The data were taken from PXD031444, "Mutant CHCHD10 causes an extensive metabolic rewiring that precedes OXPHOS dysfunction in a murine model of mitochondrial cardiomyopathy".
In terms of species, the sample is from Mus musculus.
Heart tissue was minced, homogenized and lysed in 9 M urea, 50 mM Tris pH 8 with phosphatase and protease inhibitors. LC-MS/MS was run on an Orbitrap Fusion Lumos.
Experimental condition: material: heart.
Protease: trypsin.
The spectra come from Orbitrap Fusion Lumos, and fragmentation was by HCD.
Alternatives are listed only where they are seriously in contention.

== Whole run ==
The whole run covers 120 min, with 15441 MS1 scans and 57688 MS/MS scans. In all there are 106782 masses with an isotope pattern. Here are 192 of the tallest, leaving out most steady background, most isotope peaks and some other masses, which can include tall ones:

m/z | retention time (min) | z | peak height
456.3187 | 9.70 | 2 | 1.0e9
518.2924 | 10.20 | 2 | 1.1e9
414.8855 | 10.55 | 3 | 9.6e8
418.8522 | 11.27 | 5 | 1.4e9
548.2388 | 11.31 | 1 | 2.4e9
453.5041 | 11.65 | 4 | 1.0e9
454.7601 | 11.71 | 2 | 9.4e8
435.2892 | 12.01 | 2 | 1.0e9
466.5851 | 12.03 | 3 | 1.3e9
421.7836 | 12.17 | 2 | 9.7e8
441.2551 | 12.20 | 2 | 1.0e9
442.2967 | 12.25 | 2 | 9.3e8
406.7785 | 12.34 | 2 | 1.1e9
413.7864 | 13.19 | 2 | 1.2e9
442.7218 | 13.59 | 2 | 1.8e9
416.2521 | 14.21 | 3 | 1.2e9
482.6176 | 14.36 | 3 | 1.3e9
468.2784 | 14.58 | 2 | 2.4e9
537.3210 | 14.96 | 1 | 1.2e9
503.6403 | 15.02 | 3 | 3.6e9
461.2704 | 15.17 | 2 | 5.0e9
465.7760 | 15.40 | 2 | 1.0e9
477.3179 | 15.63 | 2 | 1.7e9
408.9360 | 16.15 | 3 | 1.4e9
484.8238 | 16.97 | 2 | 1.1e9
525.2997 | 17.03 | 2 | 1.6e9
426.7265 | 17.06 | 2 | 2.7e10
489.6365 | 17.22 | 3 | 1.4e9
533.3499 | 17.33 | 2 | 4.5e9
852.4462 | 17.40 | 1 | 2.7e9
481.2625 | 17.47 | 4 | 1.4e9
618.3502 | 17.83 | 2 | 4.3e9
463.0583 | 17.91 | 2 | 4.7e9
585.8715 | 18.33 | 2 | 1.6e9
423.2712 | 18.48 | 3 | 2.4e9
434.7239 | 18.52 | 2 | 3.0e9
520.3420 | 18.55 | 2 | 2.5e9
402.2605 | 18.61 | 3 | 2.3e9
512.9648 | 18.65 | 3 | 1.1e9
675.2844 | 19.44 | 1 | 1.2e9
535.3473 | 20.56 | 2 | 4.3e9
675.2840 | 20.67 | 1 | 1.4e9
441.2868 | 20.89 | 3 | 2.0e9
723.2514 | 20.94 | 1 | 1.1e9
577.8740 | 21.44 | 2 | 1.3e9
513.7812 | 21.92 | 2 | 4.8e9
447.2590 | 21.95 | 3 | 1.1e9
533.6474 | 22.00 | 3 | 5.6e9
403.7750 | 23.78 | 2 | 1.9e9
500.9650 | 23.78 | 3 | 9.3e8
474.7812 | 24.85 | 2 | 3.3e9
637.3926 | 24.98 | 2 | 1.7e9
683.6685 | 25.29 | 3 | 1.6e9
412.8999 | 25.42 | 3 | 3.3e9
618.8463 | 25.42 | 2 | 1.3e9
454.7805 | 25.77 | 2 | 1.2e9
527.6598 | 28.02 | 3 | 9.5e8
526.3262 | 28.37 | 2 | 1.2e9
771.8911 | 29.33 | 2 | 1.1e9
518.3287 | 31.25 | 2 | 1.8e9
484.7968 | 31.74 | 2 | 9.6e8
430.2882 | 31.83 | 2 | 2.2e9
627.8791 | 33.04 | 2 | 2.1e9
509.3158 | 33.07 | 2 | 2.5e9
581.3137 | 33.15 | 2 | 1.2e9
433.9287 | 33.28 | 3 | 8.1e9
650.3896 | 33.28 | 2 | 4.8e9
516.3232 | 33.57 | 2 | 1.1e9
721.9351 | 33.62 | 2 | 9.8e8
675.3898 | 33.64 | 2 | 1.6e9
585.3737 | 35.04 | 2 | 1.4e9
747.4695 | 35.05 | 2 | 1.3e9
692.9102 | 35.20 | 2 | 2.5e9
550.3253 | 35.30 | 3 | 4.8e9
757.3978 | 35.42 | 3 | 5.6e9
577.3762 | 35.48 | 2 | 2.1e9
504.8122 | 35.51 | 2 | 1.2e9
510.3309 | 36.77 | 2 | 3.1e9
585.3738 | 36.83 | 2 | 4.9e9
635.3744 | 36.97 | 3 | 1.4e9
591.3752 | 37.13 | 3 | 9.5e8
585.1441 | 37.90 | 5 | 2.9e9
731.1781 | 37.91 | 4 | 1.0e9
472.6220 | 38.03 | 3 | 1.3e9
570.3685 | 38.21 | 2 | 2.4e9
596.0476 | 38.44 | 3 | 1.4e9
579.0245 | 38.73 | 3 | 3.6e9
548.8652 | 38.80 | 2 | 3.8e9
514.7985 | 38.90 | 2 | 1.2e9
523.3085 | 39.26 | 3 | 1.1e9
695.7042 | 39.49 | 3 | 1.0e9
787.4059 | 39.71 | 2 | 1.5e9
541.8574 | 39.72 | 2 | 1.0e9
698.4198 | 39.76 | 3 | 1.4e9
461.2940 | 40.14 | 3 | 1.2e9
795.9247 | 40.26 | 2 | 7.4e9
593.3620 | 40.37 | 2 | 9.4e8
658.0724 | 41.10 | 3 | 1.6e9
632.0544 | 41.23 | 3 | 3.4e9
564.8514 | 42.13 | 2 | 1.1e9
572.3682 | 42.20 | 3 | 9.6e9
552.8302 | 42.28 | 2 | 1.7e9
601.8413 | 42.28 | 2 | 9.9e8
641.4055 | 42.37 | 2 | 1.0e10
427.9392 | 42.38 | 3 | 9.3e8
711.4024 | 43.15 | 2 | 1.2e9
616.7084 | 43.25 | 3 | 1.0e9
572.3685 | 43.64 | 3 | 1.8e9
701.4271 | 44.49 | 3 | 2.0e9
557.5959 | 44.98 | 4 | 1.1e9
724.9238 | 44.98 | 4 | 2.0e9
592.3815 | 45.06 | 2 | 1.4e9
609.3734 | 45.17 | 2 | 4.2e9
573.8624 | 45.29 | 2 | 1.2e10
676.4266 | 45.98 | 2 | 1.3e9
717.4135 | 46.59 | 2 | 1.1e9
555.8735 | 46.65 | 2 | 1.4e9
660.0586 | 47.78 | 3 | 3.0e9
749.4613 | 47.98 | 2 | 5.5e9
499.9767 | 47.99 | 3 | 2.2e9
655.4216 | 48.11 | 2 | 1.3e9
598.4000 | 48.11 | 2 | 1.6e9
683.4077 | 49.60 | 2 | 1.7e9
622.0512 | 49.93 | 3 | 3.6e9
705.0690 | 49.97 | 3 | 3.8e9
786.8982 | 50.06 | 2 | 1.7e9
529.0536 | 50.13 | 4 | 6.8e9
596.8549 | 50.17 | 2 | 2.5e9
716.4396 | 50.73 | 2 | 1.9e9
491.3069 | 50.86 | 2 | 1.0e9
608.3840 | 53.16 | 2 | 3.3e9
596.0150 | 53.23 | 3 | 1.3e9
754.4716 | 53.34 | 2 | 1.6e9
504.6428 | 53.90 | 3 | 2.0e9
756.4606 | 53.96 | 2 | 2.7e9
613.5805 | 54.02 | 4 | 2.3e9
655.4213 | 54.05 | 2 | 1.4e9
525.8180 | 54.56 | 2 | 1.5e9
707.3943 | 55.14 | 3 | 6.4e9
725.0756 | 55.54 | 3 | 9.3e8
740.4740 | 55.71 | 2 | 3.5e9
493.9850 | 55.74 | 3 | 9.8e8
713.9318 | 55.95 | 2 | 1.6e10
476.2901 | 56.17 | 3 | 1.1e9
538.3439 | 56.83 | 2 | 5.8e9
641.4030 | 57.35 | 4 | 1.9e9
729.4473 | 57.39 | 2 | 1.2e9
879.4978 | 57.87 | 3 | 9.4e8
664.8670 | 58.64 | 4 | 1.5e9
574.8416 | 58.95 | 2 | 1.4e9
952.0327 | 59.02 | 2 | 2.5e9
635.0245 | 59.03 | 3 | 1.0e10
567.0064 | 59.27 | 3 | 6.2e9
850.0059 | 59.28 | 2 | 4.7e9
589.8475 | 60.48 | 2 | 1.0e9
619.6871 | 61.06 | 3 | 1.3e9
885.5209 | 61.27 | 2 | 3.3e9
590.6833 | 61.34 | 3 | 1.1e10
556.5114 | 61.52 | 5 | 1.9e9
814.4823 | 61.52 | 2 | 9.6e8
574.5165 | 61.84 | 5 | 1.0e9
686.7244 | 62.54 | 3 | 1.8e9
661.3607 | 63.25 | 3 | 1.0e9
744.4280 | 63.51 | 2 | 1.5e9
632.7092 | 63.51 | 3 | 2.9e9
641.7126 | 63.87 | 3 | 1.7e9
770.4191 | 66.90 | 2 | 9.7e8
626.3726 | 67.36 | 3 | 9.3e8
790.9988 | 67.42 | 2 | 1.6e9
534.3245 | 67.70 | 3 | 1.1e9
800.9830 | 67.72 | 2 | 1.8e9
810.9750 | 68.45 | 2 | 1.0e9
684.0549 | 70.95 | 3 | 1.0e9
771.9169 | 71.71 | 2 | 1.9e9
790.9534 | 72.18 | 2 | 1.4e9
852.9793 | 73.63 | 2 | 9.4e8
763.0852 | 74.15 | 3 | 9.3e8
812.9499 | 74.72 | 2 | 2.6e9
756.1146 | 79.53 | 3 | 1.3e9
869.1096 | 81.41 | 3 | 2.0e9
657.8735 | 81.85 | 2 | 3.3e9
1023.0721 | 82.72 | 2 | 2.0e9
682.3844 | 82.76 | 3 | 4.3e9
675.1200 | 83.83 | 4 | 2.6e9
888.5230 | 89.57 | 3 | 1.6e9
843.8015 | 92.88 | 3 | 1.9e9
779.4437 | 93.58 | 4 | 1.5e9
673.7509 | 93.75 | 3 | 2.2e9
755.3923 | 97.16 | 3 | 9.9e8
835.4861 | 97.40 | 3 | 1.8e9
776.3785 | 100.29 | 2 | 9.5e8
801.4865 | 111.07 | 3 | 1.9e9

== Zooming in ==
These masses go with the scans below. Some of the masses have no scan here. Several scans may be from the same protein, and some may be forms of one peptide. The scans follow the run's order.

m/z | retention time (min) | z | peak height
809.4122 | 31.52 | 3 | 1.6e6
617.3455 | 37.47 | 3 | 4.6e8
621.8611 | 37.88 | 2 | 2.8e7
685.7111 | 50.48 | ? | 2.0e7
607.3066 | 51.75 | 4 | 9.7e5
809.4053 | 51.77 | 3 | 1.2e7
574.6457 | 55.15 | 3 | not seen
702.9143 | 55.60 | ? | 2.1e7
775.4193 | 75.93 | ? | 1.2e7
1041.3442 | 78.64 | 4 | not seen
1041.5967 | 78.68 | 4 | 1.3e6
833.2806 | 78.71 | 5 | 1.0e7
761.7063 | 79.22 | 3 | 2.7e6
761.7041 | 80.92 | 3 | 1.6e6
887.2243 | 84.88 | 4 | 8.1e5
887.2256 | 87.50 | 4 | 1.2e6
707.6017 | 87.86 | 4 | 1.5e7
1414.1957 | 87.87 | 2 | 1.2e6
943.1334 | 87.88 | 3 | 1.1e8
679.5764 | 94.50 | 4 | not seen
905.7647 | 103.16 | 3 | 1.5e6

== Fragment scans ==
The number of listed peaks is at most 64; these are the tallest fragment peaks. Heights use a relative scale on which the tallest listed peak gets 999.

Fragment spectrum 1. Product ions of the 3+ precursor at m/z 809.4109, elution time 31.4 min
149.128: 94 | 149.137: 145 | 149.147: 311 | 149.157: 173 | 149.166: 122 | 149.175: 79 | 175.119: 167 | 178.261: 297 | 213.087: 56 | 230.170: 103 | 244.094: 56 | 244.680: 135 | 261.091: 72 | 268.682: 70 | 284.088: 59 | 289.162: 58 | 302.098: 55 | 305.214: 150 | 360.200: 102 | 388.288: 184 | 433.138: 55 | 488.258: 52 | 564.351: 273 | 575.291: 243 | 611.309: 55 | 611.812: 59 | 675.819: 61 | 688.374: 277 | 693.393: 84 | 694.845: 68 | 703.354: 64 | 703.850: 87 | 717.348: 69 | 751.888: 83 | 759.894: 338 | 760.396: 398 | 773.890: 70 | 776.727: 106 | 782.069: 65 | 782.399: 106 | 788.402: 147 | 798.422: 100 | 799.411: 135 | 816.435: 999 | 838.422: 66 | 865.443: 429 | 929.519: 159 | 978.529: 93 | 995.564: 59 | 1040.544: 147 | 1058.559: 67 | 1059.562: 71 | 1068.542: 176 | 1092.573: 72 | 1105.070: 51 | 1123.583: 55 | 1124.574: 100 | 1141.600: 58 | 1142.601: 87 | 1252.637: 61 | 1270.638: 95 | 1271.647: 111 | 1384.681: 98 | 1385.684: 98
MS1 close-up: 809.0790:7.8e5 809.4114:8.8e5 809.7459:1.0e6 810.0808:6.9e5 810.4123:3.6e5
Matched peaks: 175.119 y1; 289.162 y2; 360.200 y3; 488.258 y4; 575.291 y5; 688.374 y6; 816.435 y7; 929.519 y8; 1058.559 y9; 564.351 b2; 693.393 b3; 865.443 b5; 978.529 b6; 1092.573 b7; 611.309 b8(2+); 798.422 y7-H2O; 799.411 y7-NH3; 1040.544 y9-H2O; 1141.600 y10-CH4SO; 1270.638 y11-CH4SO; 1384.681 y12-CH4SO; 675.819 b9-H2O(2+); 244.094 int. NE; 261.091 int. ME; 284.088 int. EGD-H2O; 302.098 int. EGD; 433.138 int. MEGD; 305.214 intact tag; 611.812 b8(2+) isotope; 1059.562 y9 isotope; 1271.647 y11-CH4SO isotope; 1385.684 y12-CH4SO isotope
Possible identities:
1) K[+304.2071]MEGDLNEM[+15.9949]EIQLSQANR	very likely, 90%

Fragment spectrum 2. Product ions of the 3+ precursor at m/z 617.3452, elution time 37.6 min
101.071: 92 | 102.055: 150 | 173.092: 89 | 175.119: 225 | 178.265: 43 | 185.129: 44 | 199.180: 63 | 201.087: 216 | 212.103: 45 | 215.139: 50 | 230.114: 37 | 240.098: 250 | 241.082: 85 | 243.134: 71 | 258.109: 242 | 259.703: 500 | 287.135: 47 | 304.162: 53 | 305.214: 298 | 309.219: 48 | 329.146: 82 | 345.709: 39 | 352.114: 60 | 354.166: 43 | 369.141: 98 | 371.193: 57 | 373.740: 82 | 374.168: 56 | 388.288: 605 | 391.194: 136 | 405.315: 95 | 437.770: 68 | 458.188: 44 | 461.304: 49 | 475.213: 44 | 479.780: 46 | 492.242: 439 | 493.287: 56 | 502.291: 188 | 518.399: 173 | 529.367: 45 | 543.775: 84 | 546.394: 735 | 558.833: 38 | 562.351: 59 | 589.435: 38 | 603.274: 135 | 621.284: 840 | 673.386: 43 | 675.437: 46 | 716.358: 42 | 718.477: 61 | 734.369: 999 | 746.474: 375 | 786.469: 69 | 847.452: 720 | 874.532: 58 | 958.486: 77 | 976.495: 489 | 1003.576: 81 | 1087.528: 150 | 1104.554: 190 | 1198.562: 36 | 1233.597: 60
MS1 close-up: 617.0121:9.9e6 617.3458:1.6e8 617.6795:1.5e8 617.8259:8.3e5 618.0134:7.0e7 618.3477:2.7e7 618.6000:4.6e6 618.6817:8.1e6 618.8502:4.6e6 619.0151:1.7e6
Matched peaks: 175.119 y1; 304.162 y2; 391.194 y3; 492.242 y4; 621.284 y5; 734.369 y6; 847.452 y7; 976.495 y8; 1104.554 y9; 1233.597 y10; 546.394 b2; 309.219 b3(2+); 746.474 b4; 373.740 b4(2+); 874.532 b5; 437.770 b5(2+); 1003.576 b6; 502.291 b6(2+); 558.833 b7(2+); 287.135 y2-NH3; 374.168 y3-NH3; 475.213 y4-NH3; 603.274 y5-H2O; 716.358 y6-H2O; 958.486 y8-H2O; 1087.528 y9-NH3; 543.775 y9-H2O(2+); 529.367 b2-NH3; 493.287 b6-H2O(2+); 405.315 a1; 518.399 a2; 589.435 a3; 718.477 a4; 173.092 int. AE-CO; 185.129 int. LA; 201.087 int. AE; 215.139 int. EL-CO; 230.114 int. EQ-CO; 240.098 int. EQ-H2O; 243.134 int. EL; 258.109 int. EQ; 329.146 int. AEQ; 371.193 int. QEL; 458.188 int. AEQE; 101.071 Imm-Q; 102.055 Imm-E; 305.214 intact tag
Possible identities:
1) K[+304.2071]LAEQELIETSER	toss-up, 50%
2) [+304.2071]-KLAEQELIETSER	toss-up, 50%

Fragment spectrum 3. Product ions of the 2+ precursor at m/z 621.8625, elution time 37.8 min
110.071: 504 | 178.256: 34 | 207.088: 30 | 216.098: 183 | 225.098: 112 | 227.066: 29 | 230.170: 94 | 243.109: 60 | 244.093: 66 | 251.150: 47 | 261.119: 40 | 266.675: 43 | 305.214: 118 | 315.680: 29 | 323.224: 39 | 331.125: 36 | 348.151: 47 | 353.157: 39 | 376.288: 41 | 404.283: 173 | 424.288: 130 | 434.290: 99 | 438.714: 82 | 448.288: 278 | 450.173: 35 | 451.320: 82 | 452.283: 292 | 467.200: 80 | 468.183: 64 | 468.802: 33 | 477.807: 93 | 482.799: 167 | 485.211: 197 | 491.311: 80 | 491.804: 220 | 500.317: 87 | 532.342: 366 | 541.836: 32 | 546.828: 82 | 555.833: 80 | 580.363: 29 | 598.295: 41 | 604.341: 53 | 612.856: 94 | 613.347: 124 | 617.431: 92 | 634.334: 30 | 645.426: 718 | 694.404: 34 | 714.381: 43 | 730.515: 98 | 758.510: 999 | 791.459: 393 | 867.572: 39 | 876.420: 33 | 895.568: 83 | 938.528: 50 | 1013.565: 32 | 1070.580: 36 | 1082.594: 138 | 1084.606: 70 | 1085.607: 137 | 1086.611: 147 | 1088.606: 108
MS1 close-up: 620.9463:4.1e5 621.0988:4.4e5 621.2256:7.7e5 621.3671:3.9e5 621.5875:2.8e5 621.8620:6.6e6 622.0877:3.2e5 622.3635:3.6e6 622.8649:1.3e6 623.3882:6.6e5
Matched peaks: 261.119 y2; 348.151 y3; 485.211 y4; 243.109 y4(2+); 598.295 y5; 404.283 b1; 532.342 b2; 645.426 b3; 758.510 b4; 895.568 b5; 448.288 b5(2+); 491.804 b6(2+); 555.833 b7(2+); 244.093 y2-NH3; 331.125 y3-NH3; 467.200 y4-H2O; 468.183 y4-NH3; 482.799 b6-H2O(2+); 546.828 b7-H2O(2+); 376.288 a1; 617.431 a3; 730.515 a4; 867.572 a5; 612.856 parent-H2O(2+); 613.347 parent-NH3(2+); 207.088 int. HS-H2O; 216.098 int. SQ; 225.098 int. HS; 251.150 int. LH; 353.157 int. HSQ; 110.071 Imm-H; 305.214 intact tag
Possible identities:
1) [+304.2071]-VQLLHSQN	near certain, 99%

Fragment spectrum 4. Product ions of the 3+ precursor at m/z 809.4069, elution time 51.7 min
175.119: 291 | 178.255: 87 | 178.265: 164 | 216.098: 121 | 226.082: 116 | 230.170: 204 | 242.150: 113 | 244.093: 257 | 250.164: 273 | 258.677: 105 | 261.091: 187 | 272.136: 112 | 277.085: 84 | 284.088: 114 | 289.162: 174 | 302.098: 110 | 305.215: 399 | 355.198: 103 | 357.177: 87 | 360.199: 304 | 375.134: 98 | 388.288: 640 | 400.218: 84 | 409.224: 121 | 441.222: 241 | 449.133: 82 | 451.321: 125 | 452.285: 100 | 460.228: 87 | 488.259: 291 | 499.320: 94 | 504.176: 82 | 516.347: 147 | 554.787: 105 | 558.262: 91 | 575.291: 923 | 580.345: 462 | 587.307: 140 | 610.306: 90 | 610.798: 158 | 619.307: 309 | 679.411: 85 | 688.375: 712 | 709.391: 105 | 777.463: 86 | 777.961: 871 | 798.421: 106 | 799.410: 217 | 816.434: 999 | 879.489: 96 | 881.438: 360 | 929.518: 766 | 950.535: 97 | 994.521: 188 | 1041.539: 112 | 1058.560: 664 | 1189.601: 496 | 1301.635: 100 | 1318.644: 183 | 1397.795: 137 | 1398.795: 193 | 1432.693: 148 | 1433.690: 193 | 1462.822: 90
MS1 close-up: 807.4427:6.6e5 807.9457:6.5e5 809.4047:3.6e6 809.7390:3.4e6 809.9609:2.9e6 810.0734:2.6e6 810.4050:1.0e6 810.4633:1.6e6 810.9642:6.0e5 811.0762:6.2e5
Same precursor as scan 1, but 20 min later. A modification may sit on another residue here, which would move the fragments between the two sites. Shared peaks include that scan's y2, y3, y4, y5, y6, y7, y8 and y9.
Matched peaks: 175.119 y1; 289.162 y2; 360.199 y3; 488.259 y4; 575.291 y5; 688.375 y6; 816.434 y7; 929.518 y8; 1058.560 y9; 1189.601 y10; 1318.644 y11; 1432.693 y12; 580.345 b2; 709.391 b3; 355.198 b3(2+); 881.438 b5; 441.222 b5(2+); 994.521 b6; 554.787 b7(2+); 619.307 b8(2+); 272.136 y2-NH3; 558.262 y5-NH3; 798.421 y7-H2O; 799.410 y7-NH3; 1041.539 y9-NH3; 516.347 b2-CH4SO; 610.306 b8-H2O(2+); 610.798 b8-NH3(2+); 1433.690 b10-CH4SO; 216.098 int. SQ; 226.082 int. NE-H2O; 242.150 int. IQ; 244.093 int. NE; 261.091 int. EM; 277.085 int. M[+15.9949]E; 284.088 int. EGD-H2O; 302.098 int. EGD; 357.177 int. LNE; 375.134 int. NEM; 400.218 int. LSQA; 449.133 int. M[+15.9949]EGD; 504.176 int. NEME; 305.215 intact tag
Possible identities:
1) K[+304.2071]M[+15.9949]EGDLNEMEIQLSQANR	near certain, 98%

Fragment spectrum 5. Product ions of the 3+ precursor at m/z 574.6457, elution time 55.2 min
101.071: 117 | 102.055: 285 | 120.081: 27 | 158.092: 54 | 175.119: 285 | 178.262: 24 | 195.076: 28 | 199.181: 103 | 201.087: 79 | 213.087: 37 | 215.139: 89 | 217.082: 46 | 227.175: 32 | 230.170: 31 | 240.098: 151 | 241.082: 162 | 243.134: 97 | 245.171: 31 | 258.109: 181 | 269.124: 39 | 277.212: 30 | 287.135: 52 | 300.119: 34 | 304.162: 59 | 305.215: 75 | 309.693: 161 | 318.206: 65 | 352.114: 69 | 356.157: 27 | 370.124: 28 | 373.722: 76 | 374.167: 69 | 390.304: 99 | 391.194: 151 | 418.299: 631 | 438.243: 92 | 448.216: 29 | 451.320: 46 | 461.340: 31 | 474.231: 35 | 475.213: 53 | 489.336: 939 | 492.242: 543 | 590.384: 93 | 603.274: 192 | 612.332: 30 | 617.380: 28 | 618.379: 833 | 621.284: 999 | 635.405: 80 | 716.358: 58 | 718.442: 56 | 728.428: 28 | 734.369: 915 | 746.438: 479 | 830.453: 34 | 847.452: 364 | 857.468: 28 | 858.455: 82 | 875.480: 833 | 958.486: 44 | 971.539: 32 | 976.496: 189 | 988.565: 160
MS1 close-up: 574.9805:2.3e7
Matched peaks: 175.119 y1; 304.162 y2; 391.194 y3; 492.242 y4; 621.284 y5; 734.369 y6; 847.452 y7; 976.496 y8; 418.299 b1; 489.336 b2; 618.379 b3; 746.438 b4; 875.480 b5; 988.565 b6; 158.092 y1-NH3; 287.135 y2-NH3; 374.167 y3-NH3; 474.231 y4-H2O; 475.213 y4-NH3; 603.274 y5-H2O; 716.358 y6-H2O; 958.486 y8-H2O; 728.428 b4-H2O; 857.468 b5-H2O; 858.455 b5-NH3; 971.539 b6-NH3; 390.304 a1; 461.340 a2; 590.384 a3; 718.442 a4; 199.181 int. LI-CO; 201.087 int. AE; 215.139 int. EL-CO; 217.082 int. SE; 227.175 int. LI; 240.098 int. EQ-H2O; 243.134 int. EL; 258.109 int. EQ; 101.071 Imm-Q; 102.055 Imm-E; 305.215 intact tag
Possible identities:
1) [+304.2071]-LAEQELIETSER	near certain, 99%

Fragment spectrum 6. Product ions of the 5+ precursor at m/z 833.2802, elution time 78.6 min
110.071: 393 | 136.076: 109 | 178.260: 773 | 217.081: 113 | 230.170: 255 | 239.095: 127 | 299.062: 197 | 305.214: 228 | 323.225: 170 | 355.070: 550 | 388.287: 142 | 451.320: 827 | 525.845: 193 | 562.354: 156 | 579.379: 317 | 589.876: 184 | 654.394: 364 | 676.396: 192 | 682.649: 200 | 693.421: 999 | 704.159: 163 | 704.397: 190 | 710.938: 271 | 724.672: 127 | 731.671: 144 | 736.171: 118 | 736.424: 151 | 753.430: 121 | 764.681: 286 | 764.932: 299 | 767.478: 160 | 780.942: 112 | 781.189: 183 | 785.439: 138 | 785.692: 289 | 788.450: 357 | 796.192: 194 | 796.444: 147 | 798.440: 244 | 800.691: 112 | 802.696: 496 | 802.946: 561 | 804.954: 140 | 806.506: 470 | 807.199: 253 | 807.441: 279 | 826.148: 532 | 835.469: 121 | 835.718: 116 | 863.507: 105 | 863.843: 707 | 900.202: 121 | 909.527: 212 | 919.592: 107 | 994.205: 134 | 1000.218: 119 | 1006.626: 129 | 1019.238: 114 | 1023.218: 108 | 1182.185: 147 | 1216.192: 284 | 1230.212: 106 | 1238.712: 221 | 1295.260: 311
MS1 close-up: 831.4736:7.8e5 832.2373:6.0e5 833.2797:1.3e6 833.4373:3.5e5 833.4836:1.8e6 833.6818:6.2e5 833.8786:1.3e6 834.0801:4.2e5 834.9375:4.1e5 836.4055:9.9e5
Matched peaks: 451.320 y1; 579.379 y2; 693.421 y3; 806.506 y4; 919.592 y5; 1006.626 y6; 676.396 y15(3+); 525.845 b4(2+); 589.876 b5(2+); 654.394 b6(2+); 710.938 b7(2+); 767.478 b8(2+); 1182.185 b15(2+); 788.450 b15(3+); 1238.712 b16(2+); 826.148 b16(3+); 1295.260 b17(2+); 863.843 b17(3+); 909.527 b18(3+); 1019.238 b21(3+); 562.354 y2-NH3; 835.469 y12-NH3(2+); 1230.212 b16-NH3(2+); 217.081 int. SE; 110.071 Imm-H; 305.214 intact tag
Possible identities:
1) [+304.2071]-K[+304.2071]LAEQELIETSERVQLLHSQNTSLINQK[+304.2071]	near certain, 99%

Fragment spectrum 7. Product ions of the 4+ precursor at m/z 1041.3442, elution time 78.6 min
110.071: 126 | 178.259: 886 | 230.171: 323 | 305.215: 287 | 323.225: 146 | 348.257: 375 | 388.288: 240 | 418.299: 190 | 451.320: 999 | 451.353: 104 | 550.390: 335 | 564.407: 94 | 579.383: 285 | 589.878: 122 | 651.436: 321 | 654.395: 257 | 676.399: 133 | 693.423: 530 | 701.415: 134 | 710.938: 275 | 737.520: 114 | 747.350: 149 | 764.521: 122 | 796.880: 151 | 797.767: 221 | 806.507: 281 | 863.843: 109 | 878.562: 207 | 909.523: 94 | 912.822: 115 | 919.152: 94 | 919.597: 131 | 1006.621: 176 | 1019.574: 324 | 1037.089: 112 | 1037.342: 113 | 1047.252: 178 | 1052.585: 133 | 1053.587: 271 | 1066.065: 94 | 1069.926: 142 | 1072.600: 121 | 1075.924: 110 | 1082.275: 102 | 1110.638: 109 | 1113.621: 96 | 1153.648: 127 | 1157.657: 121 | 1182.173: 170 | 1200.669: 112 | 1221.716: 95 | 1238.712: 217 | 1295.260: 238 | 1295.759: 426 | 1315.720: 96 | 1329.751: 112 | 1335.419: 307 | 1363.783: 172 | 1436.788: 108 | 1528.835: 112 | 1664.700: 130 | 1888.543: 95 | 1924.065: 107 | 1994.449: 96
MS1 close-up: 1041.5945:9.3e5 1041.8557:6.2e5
The same neutral mass as scan 6, at another charge and at about the same time. Recurring here: scan 6's b18(3+), y1, y2, y3, y4, y5, y6 and y15(3+).
Matched peaks: 451.320 y1; 579.383 y2; 693.423 y3; 806.507 y4; 919.597 y5; 1006.621 y6; 1221.716 y8; 1436.788 y10; 676.399 y15(3+); 737.520 b1; 589.878 b5(2+); 654.395 b6(2+); 710.938 b7(2+); 1182.173 b15(2+); 1238.712 b16(2+); 1295.260 b17(2+); 863.843 b17(3+); 1363.783 b18(2+); 909.523 b18(3+); 1037.089 parent-NH3(4+); 110.071 Imm-H; 305.215 intact tag; 1037.342 parent-NH3(4+) isotope; 1295.759 b17(2+) isotope
Possible identities:
1) [+304.2071]-K[+304.2071]LAEQELIETSERVQLLHSQNTSLINQK[+304.2071]	near certain, 99%

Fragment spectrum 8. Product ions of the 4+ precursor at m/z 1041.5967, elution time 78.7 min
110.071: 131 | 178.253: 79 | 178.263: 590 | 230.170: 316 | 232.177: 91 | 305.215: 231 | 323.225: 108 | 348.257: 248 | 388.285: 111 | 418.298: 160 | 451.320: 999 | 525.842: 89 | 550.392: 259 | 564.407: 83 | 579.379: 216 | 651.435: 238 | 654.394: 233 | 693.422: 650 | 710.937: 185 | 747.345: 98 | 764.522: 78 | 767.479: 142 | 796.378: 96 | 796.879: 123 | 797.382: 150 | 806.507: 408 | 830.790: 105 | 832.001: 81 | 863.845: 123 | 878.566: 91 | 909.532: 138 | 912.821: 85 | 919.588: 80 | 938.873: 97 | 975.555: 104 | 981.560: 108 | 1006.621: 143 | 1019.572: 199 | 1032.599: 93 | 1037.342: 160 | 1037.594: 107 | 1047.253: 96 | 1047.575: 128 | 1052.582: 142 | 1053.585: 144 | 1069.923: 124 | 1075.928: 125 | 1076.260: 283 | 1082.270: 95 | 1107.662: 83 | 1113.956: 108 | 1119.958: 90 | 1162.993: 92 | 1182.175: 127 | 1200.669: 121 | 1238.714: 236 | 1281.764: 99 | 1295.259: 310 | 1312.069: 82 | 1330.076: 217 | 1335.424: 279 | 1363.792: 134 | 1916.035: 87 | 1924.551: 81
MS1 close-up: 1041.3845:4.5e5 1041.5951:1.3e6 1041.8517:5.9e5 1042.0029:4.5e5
Matched peaks: 451.320 y1; 579.379 y2; 693.422 y3; 806.507 y4; 919.588 y5; 1006.621 y6; 1107.662 y7; 1200.669 y18(2+); 525.842 b4(2+); 654.394 b6(2+); 710.937 b7(2+); 767.479 b8(2+); 832.001 b9(2+); 1182.175 b15(2+); 1238.714 b16(2+); 1295.259 b17(2+); 863.845 b17(3+); 1363.792 b18(2+); 909.532 b18(3+); 1019.572 b21(3+); 1082.270 b23(3+); 1119.958 b24(3+); 981.560 b12-H2O(2+); 1037.342 parent-NH3(4+); 110.071 Imm-H; 305.215 intact tag; 1037.594 parent-NH3(4+) isotope
Possible identities:
1) [+304.2071]-K[+304.2071]LAEQELIETSERVQLLHSQN[+0.9840]TSLINQK[+304.2071]	toss-up, 45%
2) [+304.2071]-K[+304.2071]LAEQELIETSERVQLLHSQNTSLINQK[+304.2071] picked at isotope +1	long shot, 35%
3) [+304.2071]-K[+304.2071]LAEQELIETSERVQLLHSQ[+0.9840]NTSLINQK[+304.2071]	long shot, 10%

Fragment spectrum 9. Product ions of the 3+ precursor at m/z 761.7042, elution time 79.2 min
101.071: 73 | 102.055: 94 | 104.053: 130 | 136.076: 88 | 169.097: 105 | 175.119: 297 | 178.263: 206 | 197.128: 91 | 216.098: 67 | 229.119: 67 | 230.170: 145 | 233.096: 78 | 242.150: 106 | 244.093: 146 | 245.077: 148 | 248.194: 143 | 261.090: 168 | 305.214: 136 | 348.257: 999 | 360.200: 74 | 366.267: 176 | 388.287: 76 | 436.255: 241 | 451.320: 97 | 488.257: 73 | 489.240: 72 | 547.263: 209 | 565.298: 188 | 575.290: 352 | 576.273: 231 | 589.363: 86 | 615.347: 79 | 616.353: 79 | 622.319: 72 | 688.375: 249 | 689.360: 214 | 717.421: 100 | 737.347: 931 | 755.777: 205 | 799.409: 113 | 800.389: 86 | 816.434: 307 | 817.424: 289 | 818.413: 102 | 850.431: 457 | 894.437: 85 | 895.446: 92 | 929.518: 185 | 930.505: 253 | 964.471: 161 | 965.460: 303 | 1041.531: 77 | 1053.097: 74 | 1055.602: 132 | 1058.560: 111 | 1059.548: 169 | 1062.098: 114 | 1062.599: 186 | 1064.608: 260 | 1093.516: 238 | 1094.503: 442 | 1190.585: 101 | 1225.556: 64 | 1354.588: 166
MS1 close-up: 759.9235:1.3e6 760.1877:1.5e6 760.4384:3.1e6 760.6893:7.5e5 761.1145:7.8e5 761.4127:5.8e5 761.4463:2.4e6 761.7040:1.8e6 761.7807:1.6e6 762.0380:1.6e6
Matched peaks: 175.119 y1; 360.200 y3; 488.257 y4; 575.290 y5; 688.375 y6; 817.424 y7; 930.505 y8; 1059.548 y9; 1190.585 y10; 436.255 b1; 565.298 b2; 622.319 b3; 737.347 b4; 850.431 b5; 964.471 b6; 1093.516 b7; 799.409 y7-H2O; 800.389 y7-NH3; 1041.531 y9-H2O; 101.071 Imm-Q; 102.055 Imm-E; 104.053 Imm-M; 305.214 intact tag
Possible identities:
1) [+304.2071]-MEGDLNEMEIQ[+0.9840]LSQANR	long shot, 25%
2) [+304.2071]-MEGDLNEMEIQLSQ[+0.9840]ANR	long shot, 25%

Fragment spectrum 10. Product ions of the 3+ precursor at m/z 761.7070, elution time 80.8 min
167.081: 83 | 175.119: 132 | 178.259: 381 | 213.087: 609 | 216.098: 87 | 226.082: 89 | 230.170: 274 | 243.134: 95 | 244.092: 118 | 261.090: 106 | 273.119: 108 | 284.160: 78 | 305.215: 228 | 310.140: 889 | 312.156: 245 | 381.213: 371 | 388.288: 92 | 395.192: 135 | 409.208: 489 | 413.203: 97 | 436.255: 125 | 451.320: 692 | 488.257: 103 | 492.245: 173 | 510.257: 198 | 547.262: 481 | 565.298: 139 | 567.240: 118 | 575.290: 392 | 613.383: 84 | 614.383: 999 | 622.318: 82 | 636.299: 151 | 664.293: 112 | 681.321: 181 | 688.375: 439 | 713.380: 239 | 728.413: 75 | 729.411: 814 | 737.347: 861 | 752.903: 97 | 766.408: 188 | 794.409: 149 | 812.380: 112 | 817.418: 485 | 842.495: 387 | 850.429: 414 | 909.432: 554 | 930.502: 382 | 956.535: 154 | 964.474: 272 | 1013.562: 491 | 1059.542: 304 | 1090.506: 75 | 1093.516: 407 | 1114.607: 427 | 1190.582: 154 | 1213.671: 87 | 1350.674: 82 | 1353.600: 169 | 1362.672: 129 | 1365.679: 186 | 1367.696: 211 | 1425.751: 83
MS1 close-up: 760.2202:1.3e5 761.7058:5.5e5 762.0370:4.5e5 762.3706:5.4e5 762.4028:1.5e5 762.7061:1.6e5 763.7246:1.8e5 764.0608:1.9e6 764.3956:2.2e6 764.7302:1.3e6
Relative to scan 4, the neutral mass is about 143.10 Da lighter. Shared peaks include that scan's y1, y4, y5 and y6.
Matched peaks: 175.119 y1; 488.257 y4; 575.290 y5; 688.375 y6; 817.418 y7; 409.208 y7(2+); 930.502 y8; 1059.542 y9; 1190.582 y10; 436.255 b1; 565.298 b2; 622.318 b3; 737.347 b4; 850.429 b5; 964.474 b6; 1093.516 b7; 1353.600 b9; 305.215 intact tag
Possible identities:
1) [+304.2071]-MEGDLNEMEIQ[+0.9840]LSQANR	near certain, 99%

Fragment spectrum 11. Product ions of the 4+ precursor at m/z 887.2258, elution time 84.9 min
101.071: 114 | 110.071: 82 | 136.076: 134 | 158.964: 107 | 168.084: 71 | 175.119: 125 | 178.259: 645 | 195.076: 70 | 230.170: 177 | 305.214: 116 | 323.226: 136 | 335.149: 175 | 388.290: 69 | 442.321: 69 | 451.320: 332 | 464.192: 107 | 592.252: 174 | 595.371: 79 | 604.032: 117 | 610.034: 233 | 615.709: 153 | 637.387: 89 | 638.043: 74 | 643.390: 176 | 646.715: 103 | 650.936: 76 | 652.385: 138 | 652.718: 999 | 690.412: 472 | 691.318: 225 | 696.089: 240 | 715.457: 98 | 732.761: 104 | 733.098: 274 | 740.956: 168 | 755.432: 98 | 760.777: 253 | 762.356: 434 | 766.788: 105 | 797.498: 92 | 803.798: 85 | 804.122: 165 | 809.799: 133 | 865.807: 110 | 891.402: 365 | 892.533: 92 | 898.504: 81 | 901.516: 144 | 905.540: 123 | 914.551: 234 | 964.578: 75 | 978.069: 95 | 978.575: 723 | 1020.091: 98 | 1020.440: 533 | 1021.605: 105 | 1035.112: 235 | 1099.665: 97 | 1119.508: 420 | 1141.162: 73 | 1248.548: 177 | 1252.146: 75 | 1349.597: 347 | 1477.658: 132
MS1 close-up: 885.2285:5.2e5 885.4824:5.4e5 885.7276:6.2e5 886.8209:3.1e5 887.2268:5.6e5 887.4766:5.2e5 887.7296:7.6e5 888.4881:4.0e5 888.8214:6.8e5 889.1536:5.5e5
Matched peaks: 175.119 y1; 335.149 y2; 464.192 y3; 592.252 y4; 691.318 y5; 762.356 y6; 891.402 y7; 1020.440 y8; 1119.508 y9; 1248.548 y10; 1349.597 y11; 1477.658 y12; 650.936 b3(2+); 715.457 b4(2+); 914.551 b8(2+); 610.034 b8(3+); 978.575 b9(2+); 652.718 b9(3+); 1035.112 b10(2+); 690.412 b10(3+); 733.098 b11(3+); 766.788 b12(3+); 809.799 b13(3+); 905.540 b8-H2O(2+); 1141.162 b12-NH3(2+); 101.071 Imm-Q; 305.214 intact tag
Possible identities:
1) [+304.2071]-K[+304.2071]K[+304.2071]MESD[-18.0106]LTQLQTEVEEAVQEC[+57.0215]R	toss-up, 40%
2) [+304.2071]-K[+304.2071]K[+304.2071]MESDLT[-18.0106]QLQTEVEEAVQEC[+57.0215]R	long shot, 25%
3) [+304.2071]-K[+304.2071]K[+304.2071]MES[-18.0106]DLTQLQTEVEEAVQEC[+57.0215]R	long shot, 20%

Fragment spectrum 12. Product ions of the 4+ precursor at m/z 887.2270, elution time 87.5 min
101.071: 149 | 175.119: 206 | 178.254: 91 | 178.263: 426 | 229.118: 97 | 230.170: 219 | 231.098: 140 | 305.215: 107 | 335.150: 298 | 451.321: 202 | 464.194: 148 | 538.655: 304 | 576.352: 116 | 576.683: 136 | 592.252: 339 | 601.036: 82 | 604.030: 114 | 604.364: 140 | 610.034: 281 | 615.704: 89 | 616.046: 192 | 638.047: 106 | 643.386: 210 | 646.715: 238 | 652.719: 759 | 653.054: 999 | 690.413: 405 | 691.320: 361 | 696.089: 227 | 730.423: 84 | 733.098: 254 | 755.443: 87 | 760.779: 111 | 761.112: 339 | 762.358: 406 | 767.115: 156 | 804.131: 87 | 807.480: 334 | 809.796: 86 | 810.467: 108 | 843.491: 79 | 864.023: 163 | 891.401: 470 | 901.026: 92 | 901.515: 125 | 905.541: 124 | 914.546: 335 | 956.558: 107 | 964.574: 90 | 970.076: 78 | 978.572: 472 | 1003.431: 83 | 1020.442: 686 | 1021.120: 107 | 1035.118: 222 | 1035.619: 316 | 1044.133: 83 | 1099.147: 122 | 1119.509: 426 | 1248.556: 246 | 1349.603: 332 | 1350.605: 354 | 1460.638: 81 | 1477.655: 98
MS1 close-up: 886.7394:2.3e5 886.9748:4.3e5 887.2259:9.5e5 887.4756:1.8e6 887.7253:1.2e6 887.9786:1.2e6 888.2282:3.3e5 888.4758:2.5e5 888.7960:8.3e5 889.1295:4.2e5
Matched peaks: 175.119 y1; 335.150 y2; 464.194 y3; 592.252 y4; 691.320 y5; 762.358 y6; 891.401 y7; 1020.442 y8; 1119.509 y9; 1248.556 y10; 1349.603 y11; 1477.655 y12; 807.480 b6(2+); 538.655 b6(3+); 864.023 b7(2+); 576.352 b7(3+); 914.546 b8(2+); 610.034 b8(3+); 978.572 b9(2+); 652.719 b9(3+); 1035.118 b10(2+); 690.413 b10(3+); 1099.147 b11(2+); 733.098 b11(3+); 809.796 b13(3+); 1460.638 y12-NH3; 905.541 b8-H2O(2+); 229.118 int. EV; 231.098 int. TE; 101.071 Imm-Q; 305.215 intact tag; 576.683 b7(3+) isotope; 653.054 b9(3+) isotope; 1035.619 b10(2+) isotope; 1350.605 y11 isotope
Possible identities:
1) [+304.2071]-K[+304.2071]K[+304.2071]MESD[-18.0106]LTQLQTEVEEAVQEC[+57.0215]R	toss-up, 45%
2) [+304.2071]-K[+304.2071]K[+304.2071]MES[-18.0106]DLTQLQTEVEEAVQEC[+57.0215]R	long shot, 20%
3) [+304.2071]-K[+304.2071]K[+304.2071]ME[-18.0106]SDLTQLQTEVEEAVQEC[+57.0215]R	long shot, 20%

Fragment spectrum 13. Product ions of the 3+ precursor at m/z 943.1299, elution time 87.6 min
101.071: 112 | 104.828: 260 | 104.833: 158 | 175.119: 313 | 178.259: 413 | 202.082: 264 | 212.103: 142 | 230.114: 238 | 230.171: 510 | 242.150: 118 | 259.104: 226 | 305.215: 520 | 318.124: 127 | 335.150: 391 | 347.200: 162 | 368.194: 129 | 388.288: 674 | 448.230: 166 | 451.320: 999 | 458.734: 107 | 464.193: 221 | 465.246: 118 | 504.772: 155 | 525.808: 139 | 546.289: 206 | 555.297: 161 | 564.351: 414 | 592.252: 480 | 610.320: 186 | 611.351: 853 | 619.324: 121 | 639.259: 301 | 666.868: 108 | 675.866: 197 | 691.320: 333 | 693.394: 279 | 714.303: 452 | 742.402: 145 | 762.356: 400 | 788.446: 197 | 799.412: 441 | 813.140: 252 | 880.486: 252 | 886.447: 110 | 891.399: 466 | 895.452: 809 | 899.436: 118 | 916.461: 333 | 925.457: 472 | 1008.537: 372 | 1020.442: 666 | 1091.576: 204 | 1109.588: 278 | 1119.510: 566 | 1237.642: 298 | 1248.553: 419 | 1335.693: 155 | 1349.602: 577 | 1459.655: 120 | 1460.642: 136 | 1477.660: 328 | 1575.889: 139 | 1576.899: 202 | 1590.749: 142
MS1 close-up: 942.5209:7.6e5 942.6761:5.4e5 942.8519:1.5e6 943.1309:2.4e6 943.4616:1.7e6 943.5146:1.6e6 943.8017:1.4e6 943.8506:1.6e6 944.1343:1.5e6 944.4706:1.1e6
Matched peaks: 175.119 y1; 335.150 y2; 464.193 y3; 592.252 y4; 691.320 y5; 762.356 y6; 891.399 y7; 1020.442 y8; 1119.510 y9; 1248.553 y10; 1349.602 y11; 1477.660 y12; 1590.749 y13; 564.351 b2; 693.394 b3; 347.200 b3(2+); 895.452 b5; 448.230 b5(2+); 1008.537 b6; 504.772 b6(2+); 1109.588 b7; 555.297 b7(2+); 1237.642 b8; 619.324 b8(2+); 675.866 b9(2+); 318.124 y2-NH3; 1459.655 y12-H2O; 1460.642 y12-NH3; 1091.576 b7-H2O; 546.289 b7-H2O(2+); 610.320 b8-H2O(2+); 666.868 b9-H2O(2+); 212.103 int. TQ-H2O; 230.114 int. TQ; 242.150 int. QL; 101.071 Imm-Q; 305.215 intact tag
Possible identities:
1) K[+304.2071]MESDLTQLQTEVEEAVQEC[+57.0215]R	near certain, 98%

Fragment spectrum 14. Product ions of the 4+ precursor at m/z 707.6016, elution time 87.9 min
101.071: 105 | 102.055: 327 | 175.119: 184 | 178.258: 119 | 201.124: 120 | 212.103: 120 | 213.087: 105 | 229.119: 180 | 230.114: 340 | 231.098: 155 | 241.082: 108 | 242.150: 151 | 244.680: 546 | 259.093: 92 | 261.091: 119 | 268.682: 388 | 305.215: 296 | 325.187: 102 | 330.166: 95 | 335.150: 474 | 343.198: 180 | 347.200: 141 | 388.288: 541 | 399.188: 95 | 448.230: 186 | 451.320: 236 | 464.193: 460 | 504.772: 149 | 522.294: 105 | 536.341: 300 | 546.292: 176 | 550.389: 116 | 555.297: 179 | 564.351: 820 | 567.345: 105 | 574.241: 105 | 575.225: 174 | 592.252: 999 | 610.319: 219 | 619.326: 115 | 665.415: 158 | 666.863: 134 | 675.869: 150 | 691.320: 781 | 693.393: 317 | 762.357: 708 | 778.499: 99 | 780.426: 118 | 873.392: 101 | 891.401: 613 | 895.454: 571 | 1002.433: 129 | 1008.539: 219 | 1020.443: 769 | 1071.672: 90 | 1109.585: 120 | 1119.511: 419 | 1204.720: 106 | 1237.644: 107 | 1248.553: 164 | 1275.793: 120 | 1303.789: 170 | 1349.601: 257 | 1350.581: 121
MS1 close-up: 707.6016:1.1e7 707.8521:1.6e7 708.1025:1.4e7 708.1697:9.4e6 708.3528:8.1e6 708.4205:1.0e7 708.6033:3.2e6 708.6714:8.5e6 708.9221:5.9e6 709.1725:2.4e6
Same neutral mass as scan 13, at another charge and at about the same time. Shared peaks include scan 13's y4, y5, y6, y7, y8, y9, y10 and y11.
Matched peaks: 175.119 y1; 335.150 y2; 464.193 y3; 592.252 y4; 691.320 y5; 762.357 y6; 891.401 y7; 1020.443 y8; 1119.511 y9; 1248.553 y10; 1349.601 y11; 564.351 b2; 693.393 b3; 347.200 b3(2+); 780.426 b4; 895.454 b5; 448.230 b5(2+); 1008.539 b6; 504.772 b6(2+); 1109.585 b7; 555.297 b7(2+); 1237.644 b8; 619.326 b8(2+); 675.869 b9(2+); 574.241 y4-H2O; 575.225 y4-NH3; 873.392 y7-H2O; 1002.433 y8-H2O; 546.292 b7-H2O(2+); 610.319 b8-H2O(2+); 666.863 b9-H2O(2+); 201.124 int. DL-CO; 212.103 int. TQ-H2O; 213.087 int. TE-H2O; 229.119 int. DL; 230.114 int. TQ; 231.098 int. TE; 241.082 int. EE-H2O; 242.150 int. QL; 259.093 int. EE; 261.091 int. ME; 325.187 int. LTQ-H2O; 330.166 int. DLT; 343.198 int. LTQ; 101.071 Imm-Q; 102.055 Imm-E; 305.215 intact tag
Possible identities:
1) K[+304.2071]MESDLTQLQTEVEEAVQEC[+57.0215]R	near certain, 99%

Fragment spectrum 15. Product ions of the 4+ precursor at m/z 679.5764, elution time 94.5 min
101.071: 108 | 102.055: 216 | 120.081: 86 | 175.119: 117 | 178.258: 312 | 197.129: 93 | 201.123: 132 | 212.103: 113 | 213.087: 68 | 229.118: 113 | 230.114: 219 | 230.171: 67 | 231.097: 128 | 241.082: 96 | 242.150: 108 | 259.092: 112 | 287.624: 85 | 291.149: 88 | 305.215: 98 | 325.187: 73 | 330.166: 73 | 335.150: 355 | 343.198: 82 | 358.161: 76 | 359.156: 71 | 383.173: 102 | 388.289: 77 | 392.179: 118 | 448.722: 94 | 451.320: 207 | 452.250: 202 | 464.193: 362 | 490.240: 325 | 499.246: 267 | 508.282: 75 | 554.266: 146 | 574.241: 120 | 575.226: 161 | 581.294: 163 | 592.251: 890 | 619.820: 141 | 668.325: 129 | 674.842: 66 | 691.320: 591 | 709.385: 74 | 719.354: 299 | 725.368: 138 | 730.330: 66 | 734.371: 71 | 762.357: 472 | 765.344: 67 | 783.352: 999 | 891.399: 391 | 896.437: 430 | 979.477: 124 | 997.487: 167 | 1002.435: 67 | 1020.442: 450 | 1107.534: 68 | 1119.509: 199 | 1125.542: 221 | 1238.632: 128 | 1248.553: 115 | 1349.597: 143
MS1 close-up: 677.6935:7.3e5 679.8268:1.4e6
Relative to scan 13, this peptide measures about 112.09 Da lighter. Shared peaks include scan 13's y4, y5, y6, y7, y8, y9, y10 and y11. Moved by the same mass: that scan's b2 to 452.250 (b1 here), b3 to 581.294 (b2 here), b5 to 783.352 (b4 here), b6 to 896.437 (b5 here), b7 to 997.487 (b6 here).
Matched peaks: 175.119 y1; 335.150 y2; 464.193 y3; 592.251 y4; 691.320 y5; 762.357 y6; 891.399 y7; 1020.442 y8; 1119.509 y9; 1248.553 y10; 1349.597 y11; 452.250 b1; 581.294 b2; 668.325 b3; 783.352 b4; 896.437 b5; 997.487 b6; 1125.542 b7; 1238.632 b8; 574.241 y4-H2O; 575.226 y4-NH3; 287.624 y4-H2O(2+); 1002.435 y8-H2O; 730.330 y12-H2O(2+); 719.354 b4-CH4SO; 765.344 b4-H2O; 979.477 b6-H2O; 1107.534 b7-H2O; 201.123 int. DL-CO; 212.103 int. TQ-H2O; 213.087 int. TE-H2O; 229.118 int. DL; 230.114 int. TQ; 231.097 int. TE; 241.082 int. EE-H2O; 242.150 int. QL; 259.092 int. EE; 325.187 int. LTQ-H2O; 330.166 int. DLT; 343.198 int. LTQ; 358.161 int. EVE; 359.156 int. QTE; 101.071 Imm-Q; 102.055 Imm-E; 305.215 intact tag
Possible identities:
1) [+304.2071]-M[+15.9949]ESDLTQLQTEVEEAVQEC[+57.0215]R	near certain, 99%

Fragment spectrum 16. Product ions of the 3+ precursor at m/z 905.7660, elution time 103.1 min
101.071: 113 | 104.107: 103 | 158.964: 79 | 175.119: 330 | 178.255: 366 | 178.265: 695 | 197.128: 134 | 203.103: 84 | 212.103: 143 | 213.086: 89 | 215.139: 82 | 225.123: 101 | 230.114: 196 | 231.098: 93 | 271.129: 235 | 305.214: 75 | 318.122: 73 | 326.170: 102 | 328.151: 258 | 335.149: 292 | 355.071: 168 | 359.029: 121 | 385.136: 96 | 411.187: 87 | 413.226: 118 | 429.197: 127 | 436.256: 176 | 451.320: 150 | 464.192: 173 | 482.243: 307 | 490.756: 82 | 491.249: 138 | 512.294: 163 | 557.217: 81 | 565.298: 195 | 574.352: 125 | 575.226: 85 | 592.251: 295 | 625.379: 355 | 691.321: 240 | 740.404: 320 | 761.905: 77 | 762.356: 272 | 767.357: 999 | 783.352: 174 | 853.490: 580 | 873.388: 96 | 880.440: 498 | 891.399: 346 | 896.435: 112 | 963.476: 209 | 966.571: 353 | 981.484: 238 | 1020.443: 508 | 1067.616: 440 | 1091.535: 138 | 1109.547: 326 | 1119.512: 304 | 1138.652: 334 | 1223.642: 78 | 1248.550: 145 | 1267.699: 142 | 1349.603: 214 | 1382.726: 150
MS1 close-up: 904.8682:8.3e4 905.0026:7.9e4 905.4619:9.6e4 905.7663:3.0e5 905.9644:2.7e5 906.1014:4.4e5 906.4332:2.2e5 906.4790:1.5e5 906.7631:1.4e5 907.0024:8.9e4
Same neutral mass as scan 15, in a different charge state, but 9 min later. The peaks in common include that scan's y4, y5, y6, y7, y8, y9, y10 and y11.
Matched peaks: 175.119 y1; 335.149 y2; 464.192 y3; 592.251 y4; 691.321 y5; 762.356 y6; 891.399 y7; 1020.443 y8; 1119.512 y9; 1248.550 y10; 1349.603 y11; 783.352 b4; 896.435 b5; 318.122 y2-NH3; 575.226 y4-NH3; 873.388 y7-H2O; 429.197 int. VEEA; 101.071 Imm-Q; 305.214 intact tag
Possible identities:
1) [+304.2071]-M[+15.9949]ESDLTQLQTEVEEAVQEC[+57.0215]R	near certain, 99%

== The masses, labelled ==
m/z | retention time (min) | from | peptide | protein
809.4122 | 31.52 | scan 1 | K[+304.2071]MEGDLNEM[+15.9949]EIQLSQANR | Myh6
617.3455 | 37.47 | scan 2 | K[+304.2071]LAEQELIETSER (site uncertain) | Myh6 (or a close relative)
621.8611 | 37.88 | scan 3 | [+304.2071]-VQLLHSQN | Myh6 (or a close relative)
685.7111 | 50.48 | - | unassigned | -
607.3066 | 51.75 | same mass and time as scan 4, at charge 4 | K[+304.2071]M[+15.9949]EGDLNEMEIQLSQANR | Myh6
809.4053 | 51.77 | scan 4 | K[+304.2071]M[+15.9949]EGDLNEMEIQLSQANR | Myh6
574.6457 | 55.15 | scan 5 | [+304.2071]-LAEQELIETSER | Myh6 (or a close relative)
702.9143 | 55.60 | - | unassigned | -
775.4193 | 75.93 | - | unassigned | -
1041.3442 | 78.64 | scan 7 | [+304.2071]-K[+304.2071]LAEQELIETSERVQLLHSQNTSLINQK[+304.2071] | Myh6 (or a close relative)
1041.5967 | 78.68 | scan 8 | [+304.2071]-K[+304.2071]LAEQELIETSERVQLLHSQN[+0.9840]TSLINQK[+304.2071] (uncertain) | Myh6 (or a close relative)
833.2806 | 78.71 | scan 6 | [+304.2071]-K[+304.2071]LAEQELIETSERVQLLHSQNTSLINQK[+304.2071] | Myh6 (or a close relative)
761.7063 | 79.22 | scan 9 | [+304.2071]-MEGDLNEMEIQ[+0.9840]LSQANR (only a guess) | Myh6, if the peptide is right
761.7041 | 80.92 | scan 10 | [+304.2071]-MEGDLNEMEIQ[+0.9840]LSQANR | Myh6
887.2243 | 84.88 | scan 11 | [+304.2071]-K[+304.2071]K[+304.2071]MESD[-18.0106]LTQLQTEVEEAVQEC[+57.0215]R (site uncertain) | Myh6
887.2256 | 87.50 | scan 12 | [+304.2071]-K[+304.2071]K[+304.2071]MESD[-18.0106]LTQLQTEVEEAVQEC[+57.0215]R (site uncertain) | Myh6
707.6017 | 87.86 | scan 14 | K[+304.2071]MESDLTQLQTEVEEAVQEC[+57.0215]R | Myh6
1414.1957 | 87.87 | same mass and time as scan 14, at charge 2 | K[+304.2071]MESDLTQLQTEVEEAVQEC[+57.0215]R | Myh6
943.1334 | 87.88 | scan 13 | K[+304.2071]MESDLTQLQTEVEEAVQEC[+57.0215]R | Myh6
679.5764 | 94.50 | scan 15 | [+304.2071]-M[+15.9949]ESDLTQLQTEVEEAVQEC[+57.0215]R | Myh6
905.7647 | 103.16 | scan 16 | [+304.2071]-M[+15.9949]ESDLTQLQTEVEEAVQEC[+57.0215]R | Myh6

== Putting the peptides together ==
- Scans 1, 2, 3, 4, 5, 6, 7, 8, 10, 11, 12, 13, 14, 15 and 16: 9 peptides of Myosin-6 (Myh6, Q02566). These scans cover residues 1619-1636 and 1702-1751 of its 1938 residues. 4 of the peptides could also come from a close relative. Scan 9 may belong here too.